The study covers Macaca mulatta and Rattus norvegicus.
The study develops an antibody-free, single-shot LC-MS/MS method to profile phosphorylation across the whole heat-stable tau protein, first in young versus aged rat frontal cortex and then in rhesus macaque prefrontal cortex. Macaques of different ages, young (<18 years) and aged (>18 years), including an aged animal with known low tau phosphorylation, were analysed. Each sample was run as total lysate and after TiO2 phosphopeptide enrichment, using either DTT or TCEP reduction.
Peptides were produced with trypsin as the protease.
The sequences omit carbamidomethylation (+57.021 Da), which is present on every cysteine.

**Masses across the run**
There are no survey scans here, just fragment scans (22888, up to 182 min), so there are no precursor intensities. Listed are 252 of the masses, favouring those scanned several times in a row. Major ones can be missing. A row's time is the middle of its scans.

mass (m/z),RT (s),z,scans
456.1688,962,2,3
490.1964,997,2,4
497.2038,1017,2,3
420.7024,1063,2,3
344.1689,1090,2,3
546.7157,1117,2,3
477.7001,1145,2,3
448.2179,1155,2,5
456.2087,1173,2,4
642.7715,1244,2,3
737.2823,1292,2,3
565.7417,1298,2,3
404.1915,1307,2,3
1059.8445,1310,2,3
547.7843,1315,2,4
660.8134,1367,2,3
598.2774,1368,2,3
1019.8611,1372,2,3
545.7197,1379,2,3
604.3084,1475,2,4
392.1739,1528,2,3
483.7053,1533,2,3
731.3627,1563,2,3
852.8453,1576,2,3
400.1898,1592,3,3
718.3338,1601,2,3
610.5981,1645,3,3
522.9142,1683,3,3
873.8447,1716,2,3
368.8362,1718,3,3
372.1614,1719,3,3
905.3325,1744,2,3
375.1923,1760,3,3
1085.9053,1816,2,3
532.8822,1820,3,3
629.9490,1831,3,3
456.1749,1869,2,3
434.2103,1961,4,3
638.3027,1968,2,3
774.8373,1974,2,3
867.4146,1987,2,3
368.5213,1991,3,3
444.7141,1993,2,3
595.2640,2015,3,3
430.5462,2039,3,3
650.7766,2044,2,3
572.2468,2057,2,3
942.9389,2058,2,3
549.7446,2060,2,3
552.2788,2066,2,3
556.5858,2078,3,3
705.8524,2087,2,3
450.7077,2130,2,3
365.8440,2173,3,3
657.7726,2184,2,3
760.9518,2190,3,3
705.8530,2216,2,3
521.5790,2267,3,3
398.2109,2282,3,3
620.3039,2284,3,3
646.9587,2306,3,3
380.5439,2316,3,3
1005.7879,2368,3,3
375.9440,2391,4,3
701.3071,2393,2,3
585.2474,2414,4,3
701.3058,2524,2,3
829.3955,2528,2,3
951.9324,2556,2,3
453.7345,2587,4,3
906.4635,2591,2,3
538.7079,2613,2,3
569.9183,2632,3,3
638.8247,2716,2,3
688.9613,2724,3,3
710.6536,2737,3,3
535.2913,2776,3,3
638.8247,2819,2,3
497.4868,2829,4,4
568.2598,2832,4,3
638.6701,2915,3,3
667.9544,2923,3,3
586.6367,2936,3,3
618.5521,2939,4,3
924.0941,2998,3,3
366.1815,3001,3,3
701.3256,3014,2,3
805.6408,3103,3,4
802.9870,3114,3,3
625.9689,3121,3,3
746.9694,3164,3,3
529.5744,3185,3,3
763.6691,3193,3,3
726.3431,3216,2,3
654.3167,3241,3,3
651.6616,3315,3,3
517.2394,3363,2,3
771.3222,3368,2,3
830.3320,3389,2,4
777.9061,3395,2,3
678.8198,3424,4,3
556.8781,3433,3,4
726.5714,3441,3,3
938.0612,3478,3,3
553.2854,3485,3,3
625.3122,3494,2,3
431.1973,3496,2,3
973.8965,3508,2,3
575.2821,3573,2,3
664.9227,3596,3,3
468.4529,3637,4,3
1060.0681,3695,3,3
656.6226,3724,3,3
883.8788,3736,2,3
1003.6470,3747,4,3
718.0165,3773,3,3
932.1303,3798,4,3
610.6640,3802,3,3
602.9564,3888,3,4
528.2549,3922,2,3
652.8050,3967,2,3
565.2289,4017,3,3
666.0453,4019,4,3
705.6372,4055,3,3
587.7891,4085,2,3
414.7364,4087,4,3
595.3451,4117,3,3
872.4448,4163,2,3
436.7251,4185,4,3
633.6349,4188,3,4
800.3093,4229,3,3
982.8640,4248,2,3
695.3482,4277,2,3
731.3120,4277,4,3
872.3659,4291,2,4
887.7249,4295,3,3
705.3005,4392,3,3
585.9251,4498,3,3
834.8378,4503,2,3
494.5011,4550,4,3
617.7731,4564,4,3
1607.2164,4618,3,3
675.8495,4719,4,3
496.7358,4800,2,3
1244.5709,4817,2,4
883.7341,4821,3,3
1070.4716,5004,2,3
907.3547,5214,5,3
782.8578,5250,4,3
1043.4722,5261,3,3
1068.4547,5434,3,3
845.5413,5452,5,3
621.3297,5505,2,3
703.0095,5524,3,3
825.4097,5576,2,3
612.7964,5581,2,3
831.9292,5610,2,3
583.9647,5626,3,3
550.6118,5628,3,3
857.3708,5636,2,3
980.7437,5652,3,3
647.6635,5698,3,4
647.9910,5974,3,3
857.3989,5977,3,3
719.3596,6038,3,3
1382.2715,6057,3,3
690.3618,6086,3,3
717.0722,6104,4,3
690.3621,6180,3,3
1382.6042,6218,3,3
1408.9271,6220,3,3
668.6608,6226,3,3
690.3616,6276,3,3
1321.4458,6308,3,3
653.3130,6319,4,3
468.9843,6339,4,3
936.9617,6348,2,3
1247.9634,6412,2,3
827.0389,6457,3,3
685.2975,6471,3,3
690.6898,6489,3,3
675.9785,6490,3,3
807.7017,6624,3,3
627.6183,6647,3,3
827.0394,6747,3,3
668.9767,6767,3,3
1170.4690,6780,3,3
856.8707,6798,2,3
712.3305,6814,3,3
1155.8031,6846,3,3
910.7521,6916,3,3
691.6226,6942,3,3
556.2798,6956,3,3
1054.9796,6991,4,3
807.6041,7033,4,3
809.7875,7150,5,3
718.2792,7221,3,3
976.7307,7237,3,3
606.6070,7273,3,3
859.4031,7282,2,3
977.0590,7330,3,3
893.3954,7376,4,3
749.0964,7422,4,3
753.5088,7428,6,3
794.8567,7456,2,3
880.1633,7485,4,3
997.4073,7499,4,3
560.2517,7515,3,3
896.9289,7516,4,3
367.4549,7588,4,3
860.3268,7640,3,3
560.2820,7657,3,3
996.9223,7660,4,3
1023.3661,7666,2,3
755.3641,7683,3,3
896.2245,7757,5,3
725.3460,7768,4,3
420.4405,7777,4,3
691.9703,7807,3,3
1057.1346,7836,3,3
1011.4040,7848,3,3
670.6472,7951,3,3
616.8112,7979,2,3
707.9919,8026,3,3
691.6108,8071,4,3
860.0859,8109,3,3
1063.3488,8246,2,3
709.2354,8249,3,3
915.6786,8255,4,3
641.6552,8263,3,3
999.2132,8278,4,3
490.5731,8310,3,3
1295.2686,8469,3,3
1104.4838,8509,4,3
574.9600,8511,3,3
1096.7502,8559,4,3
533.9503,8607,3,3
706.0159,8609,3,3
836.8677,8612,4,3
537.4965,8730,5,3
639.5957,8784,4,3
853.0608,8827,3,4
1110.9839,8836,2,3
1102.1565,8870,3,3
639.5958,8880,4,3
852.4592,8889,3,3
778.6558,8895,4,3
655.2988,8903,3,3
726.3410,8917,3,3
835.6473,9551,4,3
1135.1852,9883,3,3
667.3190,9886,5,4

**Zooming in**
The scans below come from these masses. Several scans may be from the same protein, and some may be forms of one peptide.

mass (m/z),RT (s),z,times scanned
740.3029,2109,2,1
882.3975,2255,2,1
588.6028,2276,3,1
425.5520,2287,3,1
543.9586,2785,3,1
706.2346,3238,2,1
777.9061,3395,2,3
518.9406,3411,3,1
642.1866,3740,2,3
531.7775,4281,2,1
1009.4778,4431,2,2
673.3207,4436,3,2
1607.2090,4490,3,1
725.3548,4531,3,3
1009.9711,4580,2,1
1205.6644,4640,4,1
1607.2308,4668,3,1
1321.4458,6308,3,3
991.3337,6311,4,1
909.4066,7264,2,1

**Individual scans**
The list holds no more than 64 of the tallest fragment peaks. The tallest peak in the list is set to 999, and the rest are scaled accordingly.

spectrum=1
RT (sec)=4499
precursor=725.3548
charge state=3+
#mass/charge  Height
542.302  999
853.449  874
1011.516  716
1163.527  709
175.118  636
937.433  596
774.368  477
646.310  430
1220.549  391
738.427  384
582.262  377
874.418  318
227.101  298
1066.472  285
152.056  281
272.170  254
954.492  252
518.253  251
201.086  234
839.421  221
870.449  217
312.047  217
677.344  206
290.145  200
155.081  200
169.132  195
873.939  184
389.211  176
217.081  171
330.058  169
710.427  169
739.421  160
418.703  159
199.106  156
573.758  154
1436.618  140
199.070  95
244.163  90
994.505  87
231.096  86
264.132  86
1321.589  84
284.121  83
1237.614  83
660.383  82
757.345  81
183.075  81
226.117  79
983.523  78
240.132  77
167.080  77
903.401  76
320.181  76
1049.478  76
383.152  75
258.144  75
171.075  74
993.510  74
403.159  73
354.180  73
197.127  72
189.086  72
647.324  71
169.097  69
Suggested sequence: RLASGGPVDTGPEYQQEVDR, 0.99
Protein: ATP synthase peripheral stalk subunit F6, mitochondrial (Atp5pf, P21571, Rattus norvegicus)
Explained peaks: 155.081 is internal GP | 169.132 is internal PV-CO | 175.118 is y1 | 189.086 is internal DT-CO | 197.127 is internal PV | 199.070 is internal DT-H2O | 199.106 is internal PE-CO | 217.081 is internal DT | 227.101 is internal PE | 284.121 is internal GPE | 290.145 is y2 | 320.181 is b7++ | 389.211 is y3 | 518.253 is y4 | 542.302 is b6 | 573.758 is y9-NH3++ | 582.262 is y9++ | 646.310 is y5 | 710.427 is a8 | 738.427 is b8 | 757.345 is y6-NH3 | 774.368 is y6 | 853.449 is b9 | 937.433 is y7 | 954.492 is b10 | 983.523 is a11 | 993.510 is b11-H2O | 994.505 is b11-H2O 13C | 1011.516 is b11 | 1066.472 is y8 | 1163.527 is y9 | 1220.549 is y10 | 1237.614 is b13 | 1321.589 is y11 | 1436.618 is y12

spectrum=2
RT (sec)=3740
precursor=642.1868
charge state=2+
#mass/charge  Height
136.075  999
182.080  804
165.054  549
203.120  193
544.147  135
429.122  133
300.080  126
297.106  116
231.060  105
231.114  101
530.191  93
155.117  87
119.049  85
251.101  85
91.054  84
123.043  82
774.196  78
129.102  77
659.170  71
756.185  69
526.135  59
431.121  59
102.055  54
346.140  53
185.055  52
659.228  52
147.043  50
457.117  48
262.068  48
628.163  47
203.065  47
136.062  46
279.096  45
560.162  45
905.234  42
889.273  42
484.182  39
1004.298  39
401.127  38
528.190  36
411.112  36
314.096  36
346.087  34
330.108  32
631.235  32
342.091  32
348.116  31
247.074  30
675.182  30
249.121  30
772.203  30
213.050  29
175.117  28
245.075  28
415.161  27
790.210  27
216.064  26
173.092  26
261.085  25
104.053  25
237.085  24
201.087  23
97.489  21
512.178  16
Suggested sequence: VMDS(+79.97)DEDDDY, 0.99
Protein: Programmed cell death protein 5 (PDCD5, F6S8R2, Macaca mulatta)
Explained peaks: 102.055 is imm. E | 104.053 is imm. M | 136.075 is imm. Y | 182.080 is y1 | 203.065 is internal DD-CO | 203.120 is a2 | 231.060 is internal DD | 231.114 is b2 | 245.075 is internal DE | 247.074 is internal MD | 279.096 is y2-H2O | 297.106 is y2 | 346.087 is internal DDD | 346.140 is b3 | 415.161 is b4-H3PO4 | 530.191 is b5-H3PO4 | 628.163 is b5 | 659.228 is b6-H3PO4 | 889.273 is b8-H3PO4 | 1004.298 is b9-H3PO4

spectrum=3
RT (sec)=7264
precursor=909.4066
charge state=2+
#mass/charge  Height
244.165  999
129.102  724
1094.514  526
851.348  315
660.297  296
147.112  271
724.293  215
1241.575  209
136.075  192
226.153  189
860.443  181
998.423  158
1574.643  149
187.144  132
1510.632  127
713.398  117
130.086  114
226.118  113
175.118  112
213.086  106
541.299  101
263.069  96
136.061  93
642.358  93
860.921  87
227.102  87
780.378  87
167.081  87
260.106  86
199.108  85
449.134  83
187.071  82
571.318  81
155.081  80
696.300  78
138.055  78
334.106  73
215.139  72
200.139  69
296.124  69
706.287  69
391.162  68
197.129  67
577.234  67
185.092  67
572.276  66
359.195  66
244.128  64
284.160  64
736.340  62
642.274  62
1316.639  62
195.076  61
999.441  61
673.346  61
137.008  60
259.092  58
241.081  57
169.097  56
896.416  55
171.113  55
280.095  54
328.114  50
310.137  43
Suggested sequence: GEM(+15.99)DKFPTFNFEDPK, 0.99
Protein: ATP synthase peripheral stalk subunit F6, mitochondrial (Atp5pf, P21571, Rattus norvegicus)
Explained peaks: 129.102 is y1-H2O | 130.086 is y1-NH3 | 147.112 is y1 | 187.071 is b2 | 226.153 is y2-H2O | 244.165 is y2 | 334.106 is b3 | 359.195 is y3 | 391.162 is internal M(+15.99)DK | 449.134 is b4 | 577.234 is b5 | 660.297 is b6-CH4SO | 696.300 is a6 | 706.287 is b6-H2O | 724.293 is b6 | 896.416 is y7 | 1094.514 is y9 | 1241.575 is y10 | 1574.643 is b13

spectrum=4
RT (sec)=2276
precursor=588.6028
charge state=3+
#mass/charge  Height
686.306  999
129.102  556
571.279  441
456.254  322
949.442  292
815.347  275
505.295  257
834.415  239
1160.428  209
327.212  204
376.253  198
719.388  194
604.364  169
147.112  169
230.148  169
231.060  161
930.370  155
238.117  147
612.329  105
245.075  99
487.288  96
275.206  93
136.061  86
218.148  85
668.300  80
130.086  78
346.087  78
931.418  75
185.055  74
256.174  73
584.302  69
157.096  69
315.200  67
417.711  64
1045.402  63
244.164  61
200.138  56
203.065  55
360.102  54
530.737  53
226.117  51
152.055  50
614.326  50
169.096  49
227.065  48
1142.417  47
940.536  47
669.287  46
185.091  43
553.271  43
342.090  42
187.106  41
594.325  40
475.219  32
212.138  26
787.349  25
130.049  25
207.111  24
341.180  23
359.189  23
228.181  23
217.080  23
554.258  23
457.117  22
Suggested sequence: RVAEDDEDDDVETKK, 0.99
Protein: Prothymosin alpha (Ptma, P06302, Rattus norvegicus)
Explained peaks: 129.102 is y1-H2O | 130.086 is y1-NH3 | 147.112 is y1 | 203.065 is internal DD-CO | 212.138 is internal TK-H2O | 217.080 is internal ED-CO | 227.065 is internal ED-H2O | 228.181 is a2 | 230.148 is internal TK | 231.060 is internal DD | 245.075 is internal ED | 256.174 is b2 | 275.206 is y2 | 327.212 is b3 | 341.180 is internal ETK-H2O | 342.090 is internal EDD-H2O | 346.087 is internal DDD | 359.189 is internal ETK | 360.102 is internal EDD | 376.253 is y3 | 417.711 is y7++ | 456.254 is b4 | 487.288 is y4-H2O | 505.295 is y4 | 530.737 is y9-H2O++ | 553.271 is b5-H2O | 554.258 is b5-NH3 | 571.279 is b5 | 604.364 is y5 | 668.300 is b6-H2O | 686.306 is b6 | 719.388 is y6 | 787.349 is a7 | 815.347 is b7 | 834.415 is y7 | 930.370 is b8 | 949.442 is y8 | 1045.402 is b9 | 1142.417 is b10-H2O | 1160.428 is b10

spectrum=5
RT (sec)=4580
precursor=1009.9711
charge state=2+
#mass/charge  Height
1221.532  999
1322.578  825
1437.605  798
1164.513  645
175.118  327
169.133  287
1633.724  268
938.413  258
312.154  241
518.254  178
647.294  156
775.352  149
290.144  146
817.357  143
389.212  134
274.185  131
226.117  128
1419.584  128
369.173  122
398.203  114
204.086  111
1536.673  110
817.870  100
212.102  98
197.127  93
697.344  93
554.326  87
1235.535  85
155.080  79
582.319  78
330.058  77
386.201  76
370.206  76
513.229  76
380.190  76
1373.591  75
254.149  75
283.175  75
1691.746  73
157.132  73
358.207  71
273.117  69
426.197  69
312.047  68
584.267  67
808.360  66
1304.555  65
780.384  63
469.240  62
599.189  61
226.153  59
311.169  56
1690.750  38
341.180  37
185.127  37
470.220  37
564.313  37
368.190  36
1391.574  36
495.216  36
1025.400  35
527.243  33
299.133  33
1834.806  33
Relative to scan 1, this peptide measures about 155.11 Da lighter. Recurring here: scan 1's y1, y2, y3 and y4.
Suggested sequence: LASGGPVDTGPEYQQ(+0.98)EVDR, 0.98
Protein: ATP synthase peripheral stalk subunit F6, mitochondrial (Atp5pf, P21571, Rattus norvegicus)
Explained peaks: 155.080 is internal GP | 157.132 is a2 | 169.133 is internal PV-CO | 175.118 is y1 | 185.127 is b2 | 197.127 is internal PV | 212.102 is internal GGP | 254.149 is b3-H2O | 273.117 is y2-NH3 | 290.144 is y2 | 299.133 is internal SGGP | 311.169 is b4-H2O | 312.154 is internal PVD | 358.207 is a5 | 368.190 is b5-H2O | 369.173 is internal GPVD | 386.201 is b5 | 389.212 is y3 | 470.220 is internal PVDTG | 518.254 is y4 | 554.326 is a7 | 564.313 is b7-H2O | 582.319 is b7 | 647.294 is y5 | 697.344 is b8 | 775.352 is y6 | 780.384 is b9-H2O | 808.360 is y14-H2O++ | 817.357 is y14++ | 938.413 is y7 | 1164.513 is y9 | 1221.532 is y10 | 1304.555 is y11-H2O | 1322.578 is y11 | 1419.584 is y12-H2O | 1437.605 is y12 | 1536.673 is y13 | 1633.724 is y14 | 1690.750 is y15 | 1691.746 is y15 13C | 1834.806 is y17

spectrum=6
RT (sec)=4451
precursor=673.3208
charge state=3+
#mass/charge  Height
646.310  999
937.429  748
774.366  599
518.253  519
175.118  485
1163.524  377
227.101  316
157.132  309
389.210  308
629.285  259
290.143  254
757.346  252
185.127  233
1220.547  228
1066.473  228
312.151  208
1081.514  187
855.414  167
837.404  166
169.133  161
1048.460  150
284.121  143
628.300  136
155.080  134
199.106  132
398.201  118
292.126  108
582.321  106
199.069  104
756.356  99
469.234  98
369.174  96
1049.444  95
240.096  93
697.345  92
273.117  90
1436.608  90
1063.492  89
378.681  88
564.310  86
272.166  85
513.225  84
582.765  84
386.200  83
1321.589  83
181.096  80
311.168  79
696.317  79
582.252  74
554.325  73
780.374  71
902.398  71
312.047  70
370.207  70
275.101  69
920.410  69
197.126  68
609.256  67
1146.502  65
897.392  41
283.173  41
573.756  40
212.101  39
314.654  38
Relative to scan 5, this peptide measures about 0.99 Da lighter. Shared peaks include that scan's b2, b5, b7, b8, y1, y2, y3 and y4. Shifted by that mass: scan 5's y5 to 646.310, y6 to 774.366, y7 to 937.429, y9 to 1163.524, y10 to 1220.547.
Suggested sequence: LASGGPVDTGPEYQQEVDR, 0.99
Protein: ATP synthase peripheral stalk subunit F6, mitochondrial (Atp5pf, P21571, Rattus norvegicus)
Explained peaks: 155.080 is internal GP | 157.132 is a2 | 169.133 is internal PV-CO | 175.118 is y1 | 185.127 is b2 | 197.126 is internal PV | 199.106 is internal PE-CO | 212.101 is internal GGP | 227.101 is internal PE | 273.117 is y2-NH3 | 284.121 is internal GPE | 290.143 is y2 | 292.126 is internal YQ | 311.168 is b4-H2O | 312.151 is internal PVD | 314.654 is y5-H2O++ | 369.174 is internal GPVD | 378.681 is y6-H2O++ | 386.200 is b5 | 389.210 is y3 | 518.253 is y4 | 554.325 is a7 | 564.310 is b7-H2O | 573.756 is y9-NH3++ | 582.321 is b7 | 628.300 is y5-H2O | 629.285 is y5-NH3 | 646.310 is y5 | 697.345 is b8 | 756.356 is y6-H2O | 757.346 is y6-NH3 | 774.366 is y6 | 837.404 is b10-H2O | 855.414 is b10 | 920.410 is y7-NH3 | 937.429 is y7 | 1048.460 is y8-H2O | 1049.444 is y8-NH3 | 1063.492 is b12-H2O | 1066.473 is y8 | 1081.514 is b12 | 1146.502 is y9-NH3 | 1163.524 is y9 | 1220.547 is y10 | 1321.589 is y11 | 1436.608 is y12

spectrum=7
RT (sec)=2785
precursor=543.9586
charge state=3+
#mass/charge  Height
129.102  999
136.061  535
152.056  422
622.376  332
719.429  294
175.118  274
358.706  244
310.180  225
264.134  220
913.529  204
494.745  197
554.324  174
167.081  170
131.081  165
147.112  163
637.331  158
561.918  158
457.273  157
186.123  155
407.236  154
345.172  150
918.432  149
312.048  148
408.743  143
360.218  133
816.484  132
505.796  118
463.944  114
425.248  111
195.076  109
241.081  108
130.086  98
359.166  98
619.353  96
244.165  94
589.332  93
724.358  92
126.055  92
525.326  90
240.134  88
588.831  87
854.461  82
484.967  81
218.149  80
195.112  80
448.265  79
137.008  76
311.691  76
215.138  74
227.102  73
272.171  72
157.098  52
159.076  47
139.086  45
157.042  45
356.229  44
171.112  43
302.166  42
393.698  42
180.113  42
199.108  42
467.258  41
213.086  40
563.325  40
Suggested sequence: LGGKS(+79.97)PPPPPPPPRR, 0.99
Protein: Sickle tail protein homolog isoform 3 (KIAA1217, I0FTG0, Macaca mulatta)
Explained peaks: 171.112 is b2 | 175.118 is y1 | 310.180 is b7-H3PO4++ | 311.691 is y5++ | 356.229 is b4 | 358.706 is b8-H3PO4++ | 359.166 is b7++ | 360.218 is y6++ | 407.236 is b9-H3PO4++ | 408.743 is y7++ | 425.248 is b5-H3PO4 | 448.265 is internal PPPR | 457.273 is y8++ | 505.796 is y9++ | 525.326 is y4 | 554.324 is y10++ | 588.831 is y11-H3PO4++ | 589.332 is y11-H3PO4++ 13C | 619.353 is b7-H3PO4 | 622.376 is y5 | 719.429 is y6 | 816.484 is y7 | 913.529 is y8

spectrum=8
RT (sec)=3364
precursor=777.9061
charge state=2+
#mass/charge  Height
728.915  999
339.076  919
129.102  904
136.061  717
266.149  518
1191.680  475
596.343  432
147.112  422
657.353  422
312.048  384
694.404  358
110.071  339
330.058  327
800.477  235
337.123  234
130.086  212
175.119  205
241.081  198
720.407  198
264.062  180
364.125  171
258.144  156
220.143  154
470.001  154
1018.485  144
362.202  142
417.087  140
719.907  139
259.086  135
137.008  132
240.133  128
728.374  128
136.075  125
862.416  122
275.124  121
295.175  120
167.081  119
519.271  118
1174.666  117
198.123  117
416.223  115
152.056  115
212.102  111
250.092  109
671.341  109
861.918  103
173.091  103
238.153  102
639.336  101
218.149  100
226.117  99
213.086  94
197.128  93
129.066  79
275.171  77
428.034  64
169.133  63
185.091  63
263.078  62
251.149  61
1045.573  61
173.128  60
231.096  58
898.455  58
Suggested sequence: S(+79.97)PVPARPLPPTSQK, 0.99
Protein: LSM14A mRNA processing body assembly factor (Lsm14a, A0A0G2JUK2, Rattus norvegicus)
Explained peaks: 129.102 is y1-H2O | 130.086 is y1-NH3 | 147.112 is y1 | 167.081 is b2-H3PO4 | 258.144 is y2-NH3 | 266.149 is b3-H3PO4 | 275.171 is y2 | 362.202 is y3 | 364.125 is b3 | 596.343 is y11++ | 657.353 is y6 | 694.404 is y13++ | 728.915 is precursor-H3PO4++ | 800.477 is b8-H3PO4 | 898.455 is b8 | 1191.680 is y11

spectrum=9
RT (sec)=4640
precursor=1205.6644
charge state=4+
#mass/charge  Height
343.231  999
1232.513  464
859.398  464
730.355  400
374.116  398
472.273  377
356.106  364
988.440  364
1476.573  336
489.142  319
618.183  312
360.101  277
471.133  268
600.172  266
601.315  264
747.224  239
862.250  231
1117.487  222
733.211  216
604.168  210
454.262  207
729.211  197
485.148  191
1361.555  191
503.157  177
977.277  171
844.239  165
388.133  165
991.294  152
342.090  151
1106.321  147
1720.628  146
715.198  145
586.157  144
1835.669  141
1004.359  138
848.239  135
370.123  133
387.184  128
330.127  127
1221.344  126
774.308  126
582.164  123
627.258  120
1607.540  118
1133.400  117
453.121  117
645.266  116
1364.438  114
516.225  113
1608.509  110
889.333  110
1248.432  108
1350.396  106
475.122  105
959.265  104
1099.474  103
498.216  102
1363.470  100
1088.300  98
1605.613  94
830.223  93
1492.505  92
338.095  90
Suggested sequence: SVAEEEEDDEDDEDEEEDEDEEDEEDDEDEDEEEEEEPVK, 0.99
Protein: Nucleolin (Ncl, P13383, Rattus norvegicus)
Explained peaks: 330.127 is internal AEE | 342.090 is internal EDD-H2O | 343.231 is y3 | 356.106 is internal EED-H2O | 360.101 is internal EDD | 370.123 is internal EEE-H2O | 374.116 is internal EED | 387.184 is b4 | 388.133 is internal EEE | 454.262 is y4-H2O | 472.273 is y4 | 489.142 is internal EEDD | 498.216 is b5-H2O | 503.157 is internal EEED | 516.225 is b5 | 601.315 is y5 | 627.258 is b6-H2O | 645.266 is b6 | 730.355 is y6 | 774.308 is b7 | 859.398 is y7 | 889.333 is b8 | 988.440 is y8 | 1004.359 is b9 | 1099.474 is y9-H2O | 1117.487 is y9 | 1133.400 is b10 | 1232.513 is y10 | 1248.432 is b11 | 1361.555 is y11 | 1476.573 is y12 | 1492.505 is b13 | 1605.613 is y13 | 1607.540 is b14 | 1720.628 is y14 | 1835.669 is y15

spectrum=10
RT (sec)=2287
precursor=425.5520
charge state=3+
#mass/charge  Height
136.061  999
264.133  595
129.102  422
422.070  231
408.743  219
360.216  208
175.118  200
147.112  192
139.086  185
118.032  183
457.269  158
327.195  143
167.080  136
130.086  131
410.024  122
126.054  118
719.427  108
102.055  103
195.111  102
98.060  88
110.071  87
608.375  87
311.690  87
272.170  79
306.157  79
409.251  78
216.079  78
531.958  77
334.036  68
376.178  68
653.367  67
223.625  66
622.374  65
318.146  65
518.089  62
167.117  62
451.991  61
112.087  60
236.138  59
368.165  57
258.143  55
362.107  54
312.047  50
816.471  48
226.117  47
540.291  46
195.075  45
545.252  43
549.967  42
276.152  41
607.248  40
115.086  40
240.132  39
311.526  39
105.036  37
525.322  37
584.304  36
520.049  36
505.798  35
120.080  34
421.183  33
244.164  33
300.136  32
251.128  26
Compared with scan 7, the neutral mass is about 355.22 Da lighter. The peaks in common include scan 7's y5, y5++, y6, y6++, y7, y7++, y8++ and y9++.
Suggested sequence: S(+79.97)PPPPPPPPRR, 0.99
Protein: Sickle tail protein homolog isoform 3 (KIAA1217, I0FTG0, Macaca mulatta)
Explained peaks: 112.087 is imm. R-NH3 | 167.080 is b2-H3PO4 | 175.118 is y1 | 264.133 is b3-H3PO4 | 311.690 is y5++ | 360.216 is y6++ | 362.107 is b3 | 408.743 is y7++ | 457.269 is y8++ | 505.798 is y9++ | 525.322 is y4 | 622.374 is y5 | 719.427 is y6 | 816.471 is y7

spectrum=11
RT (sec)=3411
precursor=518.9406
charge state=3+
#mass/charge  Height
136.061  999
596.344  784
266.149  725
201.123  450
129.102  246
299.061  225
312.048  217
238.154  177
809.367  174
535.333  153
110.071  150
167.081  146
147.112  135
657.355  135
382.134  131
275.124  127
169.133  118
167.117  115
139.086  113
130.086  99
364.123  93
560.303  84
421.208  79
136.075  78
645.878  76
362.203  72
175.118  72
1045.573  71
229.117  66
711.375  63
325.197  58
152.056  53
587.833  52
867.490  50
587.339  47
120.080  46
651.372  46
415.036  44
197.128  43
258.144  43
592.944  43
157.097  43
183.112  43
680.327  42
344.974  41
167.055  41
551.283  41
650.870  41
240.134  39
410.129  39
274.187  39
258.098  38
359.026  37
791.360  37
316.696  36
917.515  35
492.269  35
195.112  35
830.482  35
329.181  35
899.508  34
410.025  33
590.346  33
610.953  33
The same neutral mass as scan 8, at another charge. Shared peaks include that scan's b3, y1, y3, y6 and y11++.
Suggested sequence: S(+79.97)PVPARPLPPTSQK, 0.99
Protein: LSM14A mRNA processing body assembly factor (Lsm14a, A0A0G2JUK2, Rattus norvegicus)
Explained peaks: 129.102 is y1-H2O | 130.086 is y1-NH3 | 147.112 is y1 | 167.081 is b2-H3PO4 | 258.144 is y2-NH3 | 266.149 is b3-H3PO4 | 325.197 is internal PAR | 329.181 is y6++ | 362.203 is y3 | 364.123 is b3 | 535.333 is internal PARPL | 560.303 is y5 | 587.339 is y11-H2O++ | 587.833 is y11-NH3++ | 596.344 is y11++ | 645.878 is y12++ | 657.355 is y6 | 867.490 is y8

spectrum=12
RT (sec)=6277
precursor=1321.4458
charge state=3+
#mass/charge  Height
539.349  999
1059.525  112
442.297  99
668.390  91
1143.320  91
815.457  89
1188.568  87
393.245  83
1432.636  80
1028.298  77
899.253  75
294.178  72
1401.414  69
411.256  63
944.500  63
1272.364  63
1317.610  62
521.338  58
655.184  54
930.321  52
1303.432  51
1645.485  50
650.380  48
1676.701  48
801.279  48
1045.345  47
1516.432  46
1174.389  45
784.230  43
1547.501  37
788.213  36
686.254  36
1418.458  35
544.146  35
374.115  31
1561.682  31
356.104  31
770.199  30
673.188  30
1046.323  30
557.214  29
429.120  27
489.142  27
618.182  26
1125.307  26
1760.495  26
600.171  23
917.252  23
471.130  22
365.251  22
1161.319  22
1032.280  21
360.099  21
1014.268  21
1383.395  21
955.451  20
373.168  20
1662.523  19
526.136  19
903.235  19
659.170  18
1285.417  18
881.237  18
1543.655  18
Suggested sequence: KEDS(+79.97)DEDEDEEDEDDS(+79.97)DEDEDEEDEFEPPVVK, 0.99
Protein: Nucleolin (Ncl, P13383, Rattus norvegicus)
Explained peaks: 294.178 is internal PPV | 356.104 is internal EDE-H2O | 360.099 is internal DED | 373.168 is b3 | 374.115 is internal EDE | 393.245 is internal PPVV | 442.297 is y4 | 489.142 is internal DEDE | 539.349 is y5 | 557.214 is b5-H3PO4 | 650.380 is y6-H2O | 655.184 is b5 | 668.390 is y6 | 686.254 is b6-H3PO4 | 784.230 is b6 | 801.279 is b7-H3PO4 | 815.457 is y7 | 899.253 is b7 | 930.321 is b8-H3PO4 | 944.500 is y8 | 1028.298 is b8 | 1045.345 is b9-H3PO4 | 1059.525 is y9 | 1125.307 is b9-H2O | 1143.320 is b9 | 1174.389 is b10-H3PO4 | 1188.568 is y10 | 1272.364 is b10 | 1303.432 is b11-H3PO4 | 1317.610 is y11 | 1383.395 is b11-H2O | 1401.414 is b11 | 1418.458 is b12-H3PO4 | 1432.636 is y12 | 1516.432 is b12 | 1543.655 is y13-H2O | 1547.501 is b13-H3PO4 | 1561.682 is y13 | 1645.485 is b13 | 1662.523 is b14-H3PO4 | 1676.701 is y14 | 1760.495 is b14

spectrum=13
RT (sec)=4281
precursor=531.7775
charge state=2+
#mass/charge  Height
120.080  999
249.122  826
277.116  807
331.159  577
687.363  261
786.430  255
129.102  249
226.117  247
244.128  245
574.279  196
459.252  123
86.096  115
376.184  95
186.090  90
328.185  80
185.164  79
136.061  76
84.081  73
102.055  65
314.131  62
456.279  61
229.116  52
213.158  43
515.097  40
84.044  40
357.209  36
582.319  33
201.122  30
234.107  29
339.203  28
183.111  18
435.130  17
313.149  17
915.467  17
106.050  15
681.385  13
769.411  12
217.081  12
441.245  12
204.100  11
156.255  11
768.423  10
Suggested sequence: FEVLDKPQS, 0.99
Protein: ATP synthase peripheral stalk subunit F6, mitochondrial (Atp5pf, P21571, Rattus norvegicus)
Explained peaks: 84.044 is imm. E-H2O | 84.081 is imm. K-NH3 | 86.096 is imm. L/I | 102.055 is imm. E | 106.050 is y1 | 120.080 is imm. F | 185.164 is internal VL-CO | 201.122 is internal EV-CO | 213.158 is internal VL | 217.081 is y2-NH3 | 226.117 is internal PQ | 229.116 is internal EV | 234.107 is y2 | 244.128 is internal DK | 249.122 is a2 | 277.116 is b2 | 313.149 is y3-H2O | 314.131 is y3-NH3 | 328.185 is internal VLD | 331.159 is y3 | 357.209 is internal LDK | 376.184 is b3 | 441.245 is y4-H2O | 456.279 is internal VLDK | 459.252 is y4 | 574.279 is y5 | 687.363 is y6 | 768.423 is y7-H2O | 769.411 is y7-NH3 | 786.430 is y7 | 915.467 is y8

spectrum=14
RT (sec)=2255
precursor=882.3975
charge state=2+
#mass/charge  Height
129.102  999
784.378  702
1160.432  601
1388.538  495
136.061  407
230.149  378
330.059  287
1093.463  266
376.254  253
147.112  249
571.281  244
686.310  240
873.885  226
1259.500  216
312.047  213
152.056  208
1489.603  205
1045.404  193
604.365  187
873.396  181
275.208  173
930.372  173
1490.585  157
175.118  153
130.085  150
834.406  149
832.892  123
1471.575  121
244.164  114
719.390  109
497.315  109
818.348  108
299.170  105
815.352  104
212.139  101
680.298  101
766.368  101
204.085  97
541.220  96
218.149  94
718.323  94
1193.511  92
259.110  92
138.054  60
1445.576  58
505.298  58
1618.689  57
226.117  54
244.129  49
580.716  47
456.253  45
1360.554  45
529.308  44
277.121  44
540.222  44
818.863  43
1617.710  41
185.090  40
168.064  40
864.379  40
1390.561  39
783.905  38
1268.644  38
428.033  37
Same neutral mass as scan 4, at another charge and at about the same time. Shared peaks include scan 4's b9, b10, y1, y2, y3, y4, y5 and y6.
Suggested sequence: RVAEDDEDDDVETKK, 0.99
Protein: Prothymosin alpha (Ptma, P06302, Rattus norvegicus)
Explained peaks: 129.102 is y1-H2O | 130.085 is y1-NH3 | 147.112 is y1 | 212.139 is internal TK-H2O | 230.149 is internal TK | 275.208 is y2 | 376.254 is y3 | 456.253 is b4 | 505.298 is y4 | 571.281 is b5 | 580.716 is b10++ | 604.365 is y5 | 686.310 is b6 | 719.390 is y6 | 815.352 is b7 | 873.396 is precursor-H2O++ | 873.885 is precursor-NH3++ | 930.372 is b8 | 1045.404 is b9 | 1160.432 is b10 | 1193.511 is y10 | 1259.500 is b11 | 1360.554 is a12 | 1388.538 is b12 | 1471.575 is b13-H2O | 1489.603 is b13

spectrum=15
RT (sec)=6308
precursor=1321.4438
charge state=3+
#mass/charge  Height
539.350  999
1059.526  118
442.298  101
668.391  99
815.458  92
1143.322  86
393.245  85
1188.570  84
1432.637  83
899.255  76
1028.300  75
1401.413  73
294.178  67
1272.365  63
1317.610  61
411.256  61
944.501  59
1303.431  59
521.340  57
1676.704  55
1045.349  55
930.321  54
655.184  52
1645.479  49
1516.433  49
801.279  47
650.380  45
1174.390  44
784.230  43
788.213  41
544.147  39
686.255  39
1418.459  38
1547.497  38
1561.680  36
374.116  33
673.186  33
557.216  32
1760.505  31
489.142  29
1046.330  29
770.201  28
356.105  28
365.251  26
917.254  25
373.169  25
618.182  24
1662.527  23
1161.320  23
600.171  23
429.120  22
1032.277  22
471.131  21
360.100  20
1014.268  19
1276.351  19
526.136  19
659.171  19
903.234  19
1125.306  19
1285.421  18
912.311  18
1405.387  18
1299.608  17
Same precursor as scan 12. Recurring here: that scan's y7, y8, y9, y10, y11, y12, y13 and y14.
Suggested sequence: KEDS(+79.97)DEDEDEEDEDDS(+79.97)DEDEDEEDEFEPPVVK, 0.99
Protein: Nucleolin (Ncl, P13383, Rattus norvegicus)
Explained peaks: 294.178 is internal PPV | 356.105 is internal EDE-H2O | 360.100 is internal DED | 373.169 is b3 | 374.116 is internal EDE | 393.245 is internal PPVV | 442.298 is y4 | 489.142 is internal DEDE | 539.350 is y5 | 557.216 is b5-H3PO4 | 650.380 is y6-H2O | 655.184 is b5 | 668.391 is y6 | 686.255 is b6-H3PO4 | 784.230 is b6 | 801.279 is b7-H3PO4 | 815.458 is y7 | 899.255 is b7 | 930.321 is b8-H3PO4 | 944.501 is y8 | 1028.300 is b8 | 1045.349 is b9-H3PO4 | 1059.526 is y9 | 1125.306 is b9-H2O | 1143.322 is b9 | 1174.390 is b10-H3PO4 | 1188.570 is y10 | 1272.365 is b10 | 1299.608 is y11-H2O | 1303.431 is b11-H3PO4 | 1317.610 is y11 | 1401.413 is b11 | 1418.459 is b12-H3PO4 | 1432.637 is y12 | 1516.433 is b12 | 1547.497 is b13-H3PO4 | 1561.680 is y13 | 1645.479 is b13 | 1662.527 is b14-H3PO4 | 1676.704 is y14 | 1760.505 is b14

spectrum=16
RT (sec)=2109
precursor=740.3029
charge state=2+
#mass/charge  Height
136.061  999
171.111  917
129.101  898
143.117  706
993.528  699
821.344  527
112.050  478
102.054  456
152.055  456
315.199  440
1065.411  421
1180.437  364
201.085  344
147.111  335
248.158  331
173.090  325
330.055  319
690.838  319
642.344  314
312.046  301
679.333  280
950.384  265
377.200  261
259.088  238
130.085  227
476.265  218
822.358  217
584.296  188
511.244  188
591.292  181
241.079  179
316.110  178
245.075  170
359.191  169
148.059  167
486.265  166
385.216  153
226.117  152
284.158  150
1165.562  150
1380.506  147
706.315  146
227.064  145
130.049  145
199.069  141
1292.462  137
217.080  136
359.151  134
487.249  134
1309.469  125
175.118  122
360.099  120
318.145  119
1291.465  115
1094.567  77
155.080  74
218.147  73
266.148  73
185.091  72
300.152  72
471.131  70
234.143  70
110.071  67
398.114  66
Suggested sequence: VAEDDEDDDVETK, 0.99
Protein: Prothymosin alpha (Ptma, P06302, Rattus norvegicus)
Explained peaks: 102.054 is imm. E | 129.101 is y1-H2O | 130.085 is y1-NH3 | 143.117 is a2 | 147.111 is y1 | 171.111 is b2 | 248.158 is y2 | 300.152 is b3 | 316.110 is internal AED | 359.191 is y3-H2O | 360.099 is internal EDD | 377.200 is y3 | 476.265 is y4 | 591.292 is y5 | 706.315 is y6 | 821.344 is y7 | 950.384 is y8 | 1065.411 is y9 | 1180.437 is y10 | 1291.465 is y11-H2O | 1292.462 is y11-NH3 | 1309.469 is y11 | 1380.506 is y12

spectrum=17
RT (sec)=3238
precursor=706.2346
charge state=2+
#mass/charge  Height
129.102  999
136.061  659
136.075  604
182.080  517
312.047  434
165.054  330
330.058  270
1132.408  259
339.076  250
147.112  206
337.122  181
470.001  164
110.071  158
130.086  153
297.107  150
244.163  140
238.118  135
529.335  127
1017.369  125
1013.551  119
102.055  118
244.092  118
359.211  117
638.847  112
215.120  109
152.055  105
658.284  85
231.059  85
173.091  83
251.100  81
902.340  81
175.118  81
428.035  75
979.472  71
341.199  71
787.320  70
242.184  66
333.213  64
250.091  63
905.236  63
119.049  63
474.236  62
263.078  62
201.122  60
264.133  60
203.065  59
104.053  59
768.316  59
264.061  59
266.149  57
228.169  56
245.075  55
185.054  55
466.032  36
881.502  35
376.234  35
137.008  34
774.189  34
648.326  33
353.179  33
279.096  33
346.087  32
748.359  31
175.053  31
Relative to scan 2, this peptide measures about 128.10 Da heavier. The peaks in common include scan 2's y1 and y2. Shifted by that mass: scan 2's b2 to 359.211 (b3 here), b3 to 474.236 (b4 here).
Suggested sequence: KVMDS(+79.97)DEDDDY, 0.99
Protein: Programmed cell death protein 5 (PDCD5, F6S8R2, Macaca mulatta)
Explained peaks: 102.055 is imm. E | 104.053 is imm. M | 136.075 is imm. Y | 182.080 is y1 | 228.169 is b2 | 279.096 is y2-H2O | 297.107 is y2 | 341.199 is b3-H2O | 346.087 is internal DDD | 359.211 is b3 | 474.236 is b4 | 658.284 is b6-H3PO4 | 787.320 is b7-H3PO4 | 1132.408 is b10-H3PO4

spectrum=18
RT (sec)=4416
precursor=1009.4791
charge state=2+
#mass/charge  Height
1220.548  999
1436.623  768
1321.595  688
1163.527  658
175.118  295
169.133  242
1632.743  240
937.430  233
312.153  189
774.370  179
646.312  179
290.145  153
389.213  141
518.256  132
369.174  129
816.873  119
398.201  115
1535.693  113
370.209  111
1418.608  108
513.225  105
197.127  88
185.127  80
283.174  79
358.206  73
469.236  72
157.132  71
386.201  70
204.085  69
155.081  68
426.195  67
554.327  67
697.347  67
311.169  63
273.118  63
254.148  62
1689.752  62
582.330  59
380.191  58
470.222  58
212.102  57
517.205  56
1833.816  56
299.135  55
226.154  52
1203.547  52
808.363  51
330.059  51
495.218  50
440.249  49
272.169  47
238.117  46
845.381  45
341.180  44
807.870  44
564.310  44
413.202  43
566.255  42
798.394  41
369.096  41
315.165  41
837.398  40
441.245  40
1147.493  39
Same neutral mass as scan 6, in a different charge state. The peaks in common include scan 6's y4, y5, y6, y7, y9, y10, y11 and y12.
Suggested sequence: LASGGPVDTGPEYQQEVDR, 0.99
Protein: ATP synthase peripheral stalk subunit F6, mitochondrial (Atp5pf, P21571, Rattus norvegicus)
Explained peaks: 155.081 is internal GP | 157.132 is a2 | 169.133 is internal PV-CO | 175.118 is y1 | 185.127 is b2 | 197.127 is internal PV | 212.102 is internal GGP | 254.148 is b3-H2O | 273.118 is y2-NH3 | 290.145 is y2 | 299.135 is internal SGGP | 311.169 is b4-H2O | 312.153 is internal PVD | 358.206 is a5 | 369.174 is internal GPVD | 386.201 is b5 | 389.213 is y3 | 413.202 is internal PVDT | 470.222 is internal PVDTG | 518.256 is y4 | 564.310 is b7-H2O | 646.312 is y5 | 697.347 is b8 | 774.370 is y6 | 798.394 is b9 | 807.870 is y14-H2O++ | 808.363 is y14-NH3++ | 816.873 is y14++ | 837.398 is b10-H2O | 845.381 is y15++ | 937.430 is y7 | 1163.527 is y9 | 1220.548 is y10 | 1321.595 is y11 | 1418.608 is y12-H2O | 1436.623 is y12 | 1535.693 is y13 | 1632.743 is y14 | 1689.752 is y15 | 1833.816 is y17

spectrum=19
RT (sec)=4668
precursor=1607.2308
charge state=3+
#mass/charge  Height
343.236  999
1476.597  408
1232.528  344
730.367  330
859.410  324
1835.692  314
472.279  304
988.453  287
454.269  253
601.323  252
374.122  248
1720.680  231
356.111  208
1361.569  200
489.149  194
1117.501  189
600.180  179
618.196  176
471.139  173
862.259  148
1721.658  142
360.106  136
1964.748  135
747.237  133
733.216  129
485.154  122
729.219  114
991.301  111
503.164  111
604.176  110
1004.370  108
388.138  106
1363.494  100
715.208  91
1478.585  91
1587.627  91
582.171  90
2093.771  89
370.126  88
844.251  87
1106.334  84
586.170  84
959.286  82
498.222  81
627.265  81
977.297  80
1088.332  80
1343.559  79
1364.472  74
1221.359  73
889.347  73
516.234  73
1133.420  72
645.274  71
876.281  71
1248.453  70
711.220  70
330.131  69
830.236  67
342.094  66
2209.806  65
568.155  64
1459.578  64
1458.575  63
Same neutral mass as scan 9, at another charge and at about the same time. The peaks in common include scan 9's y6, y7, y8, y9, y10, y11, y12 and y15.
Suggested sequence: SVAEEEEDDEDDEDEEEDEDEEDEEDDEDEDEEEEEEPVK, 0.90
Protein: Nucleolin (Ncl, P13383, Rattus norvegicus)
Explained peaks: 330.131 is internal AEE | 342.094 is internal EDD-H2O | 343.236 is y3 | 356.111 is internal EED-H2O | 360.106 is internal EDD | 370.126 is internal EEE-H2O | 374.122 is internal EED | 388.138 is internal EEE | 454.269 is y4-H2O | 472.279 is y4 | 489.149 is internal EEDD | 498.222 is b5-H2O | 503.164 is internal EEED | 516.234 is b5 | 601.323 is y5 | 627.265 is b6-H2O | 645.274 is b6 | 730.367 is y6 | 859.410 is y7 | 889.347 is b8 | 988.453 is y8 | 1004.370 is b9 | 1117.501 is y9 | 1133.420 is b10 | 1232.528 is y10 | 1248.453 is b11 | 1343.559 is y11-H2O | 1361.569 is y11 | 1458.575 is y12-H2O | 1459.578 is y12-NH3 | 1476.597 is y12 | 1587.627 is y13-H2O | 1720.680 is y14 | 1835.692 is y15 | 1964.748 is y16 | 2093.771 is y17

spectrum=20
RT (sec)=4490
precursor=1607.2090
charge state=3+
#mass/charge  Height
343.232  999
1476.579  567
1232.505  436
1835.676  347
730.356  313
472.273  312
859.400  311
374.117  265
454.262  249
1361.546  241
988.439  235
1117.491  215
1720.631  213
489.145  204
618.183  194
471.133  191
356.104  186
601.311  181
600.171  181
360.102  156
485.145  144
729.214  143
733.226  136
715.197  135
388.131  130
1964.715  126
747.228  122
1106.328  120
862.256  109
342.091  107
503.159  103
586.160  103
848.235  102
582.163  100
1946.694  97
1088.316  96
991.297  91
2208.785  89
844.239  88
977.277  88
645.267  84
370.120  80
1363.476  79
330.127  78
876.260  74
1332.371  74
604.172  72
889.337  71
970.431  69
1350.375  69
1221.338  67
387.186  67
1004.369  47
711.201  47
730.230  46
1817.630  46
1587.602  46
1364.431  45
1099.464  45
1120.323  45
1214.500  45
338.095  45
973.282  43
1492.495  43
The same neutral mass as scan 9, at another charge, but 2 min earlier. Shared peaks include scan 9's y7, y8, y9, y10, y11, y12, y14 and y15.
Suggested sequence: SVAEEEEDDEDDEDEEEDEDEEDEEDDEDEDEEEEEEPVK, 0.99
Protein: Nucleolin (Ncl, P13383, Rattus norvegicus)
Explained peaks: 330.127 is internal AEE | 342.091 is internal EDD-H2O | 343.232 is y3 | 356.104 is internal EED-H2O | 360.102 is internal EDD | 370.120 is internal EEE-H2O | 374.117 is internal EED | 387.186 is b4 | 388.131 is internal EEE | 454.262 is y4-H2O | 472.273 is y4 | 489.145 is internal EEDD | 503.159 is internal EEED | 601.311 is y5 | 645.267 is b6 | 730.356 is y6 | 859.400 is y7 | 889.337 is b8 | 970.431 is y8-H2O | 988.439 is y8 | 1004.369 is b9 | 1099.464 is y9-H2O | 1117.491 is y9 | 1214.500 is y10-H2O | 1232.505 is y10 | 1361.546 is y11 | 1363.476 is b12 | 1476.579 is y12 | 1492.495 is b13 | 1587.602 is y13-H2O | 1720.631 is y14 | 1835.676 is y15 | 1946.694 is y16-H2O | 1964.715 is y16 | 2208.785 is y18

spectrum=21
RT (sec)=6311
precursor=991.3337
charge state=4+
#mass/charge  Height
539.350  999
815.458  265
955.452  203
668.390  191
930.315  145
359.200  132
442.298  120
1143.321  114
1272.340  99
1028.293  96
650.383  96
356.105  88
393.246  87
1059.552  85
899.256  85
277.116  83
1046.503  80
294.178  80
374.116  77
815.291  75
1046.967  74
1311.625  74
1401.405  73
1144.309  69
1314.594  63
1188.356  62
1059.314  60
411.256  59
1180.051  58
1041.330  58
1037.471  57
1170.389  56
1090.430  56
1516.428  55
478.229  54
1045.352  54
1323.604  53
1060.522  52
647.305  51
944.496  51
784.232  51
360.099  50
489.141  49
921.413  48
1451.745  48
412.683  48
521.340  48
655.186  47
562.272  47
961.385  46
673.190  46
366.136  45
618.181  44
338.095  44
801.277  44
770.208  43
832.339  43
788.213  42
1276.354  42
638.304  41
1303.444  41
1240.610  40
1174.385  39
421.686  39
Same neutral mass as scan 15, in a different charge state and at about the same time. Recurring here: that scan's b9, b11, b12, y4, y5, y6, y7 and y8.
Suggested sequence: KEDS(+79.97)DEDEDEEDEDDS(+79.97)DEDEDEEDEFEPPVVK, 0.90
Protein: Nucleolin (Ncl, P13383, Rattus norvegicus)
Explained peaks: 277.116 is internal EF | 294.178 is internal PPV | 356.105 is internal EDE-H2O | 360.099 is internal DED | 374.116 is internal EDE | 393.246 is internal PPVV | 442.298 is y4 | 489.141 is internal DEDE | 539.350 is y5 | 650.383 is y6-H2O | 655.186 is b5 | 668.390 is y6 | 784.232 is b6 | 801.277 is b7-H3PO4 | 815.458 is y7 | 899.256 is b7 | 930.315 is b8-H3PO4 | 944.496 is y8 | 1028.293 is b8 | 1045.352 is b9-H3PO4 | 1143.321 is b9 | 1174.385 is b10-H3PO4 | 1303.444 is b11-H3PO4 | 1401.405 is b11 | 1516.428 is b12

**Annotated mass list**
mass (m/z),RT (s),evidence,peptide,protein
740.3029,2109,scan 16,VAEDDEDDDVETK,Ptma
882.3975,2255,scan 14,RVAEDDEDDDVETKK,Ptma
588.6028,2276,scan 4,RVAEDDEDDDVETKK,Ptma
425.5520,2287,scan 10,S(+79.97)PPPPPPPPRR,Sickle tail protein homolog isoform 3 (I0FTG0)
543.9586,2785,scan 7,LGGKS(+79.97)PPPPPPPPRR,Sickle tail protein homolog isoform 3 (I0FTG0)
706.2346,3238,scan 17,KVMDS(+79.97)DEDDDY,PDCD5
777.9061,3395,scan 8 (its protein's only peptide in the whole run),S(+79.97)PVPARPLPPTSQK,Lsm14a (rests on one peptide)
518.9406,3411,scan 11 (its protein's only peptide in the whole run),S(+79.97)PVPARPLPPTSQK,Lsm14a (rests on one peptide)
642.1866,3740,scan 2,VMDS(+79.97)DEDDDY,PDCD5
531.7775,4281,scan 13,FEVLDKPQS,Atp5pf
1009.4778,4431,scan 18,LASGGPVDTGPEYQQEVDR,Atp5pf
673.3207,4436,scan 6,LASGGPVDTGPEYQQEVDR,Atp5pf
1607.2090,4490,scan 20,SVAEEEEDDEDDEDEEEDEDEEDEEDDEDEDEEEEEEPVK,Ncl
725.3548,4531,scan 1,RLASGGPVDTGPEYQQEVDR,Atp5pf
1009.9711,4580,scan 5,LASGGPVDTGPEYQQ(+0.98)EVDR,Atp5pf
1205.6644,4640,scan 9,SVAEEEEDDEDDEDEEEDEDEEDEEDDEDEDEEEEEEPVK,Ncl
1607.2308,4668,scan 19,SVAEEEEDDEDDEDEEEDEDEEDEEDDEDEDEEEEEEPVK,Ncl
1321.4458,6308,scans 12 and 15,KEDS(+79.97)DEDEDEEDEDDS(+79.97)DEDEDEEDEFEPPVVK,Ncl
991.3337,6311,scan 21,KEDS(+79.97)DEDEDEEDEDDS(+79.97)DEDEDEEDEFEPPVVK,Ncl
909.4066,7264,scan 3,GEM(+15.99)DKFPTFNFEDPK,Atp5pf

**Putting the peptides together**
- Scans 1, 3, 5, 6, 13 and 18: 4 peptides of ATP synthase peripheral stalk subunit F6, mitochondrial (Atp5pf, P21571, Rattus norvegicus). These scans cover residues 54-73 and 85-108 of its 108 residues.
- Scans 2 and 17: 2 peptides of Programmed cell death protein 5 (PDCD5, F6S8R2, Macaca mulatta). These scans cover residues 115-125 of its 125 residues.
- Scans 4, 14 and 16: 2 peptides of Prothymosin alpha (Ptma, P06302, Rattus norvegicus). These scans cover residues 90-104 of its 112 residues.
- Scans 7 and 10: 2 peptides of Sickle tail protein homolog isoform 3 (KIAA1217, I0FTG0, Macaca mulatta). These scans cover residues 1004-1018 of its 1308 residues.
- Scans 9, 12, 15, 19, 20 and 21: 2 peptides of Nucleolin (Ncl, P13383, Rattus norvegicus). These scans cover residues 142-173 and 239-278 of its 713 residues.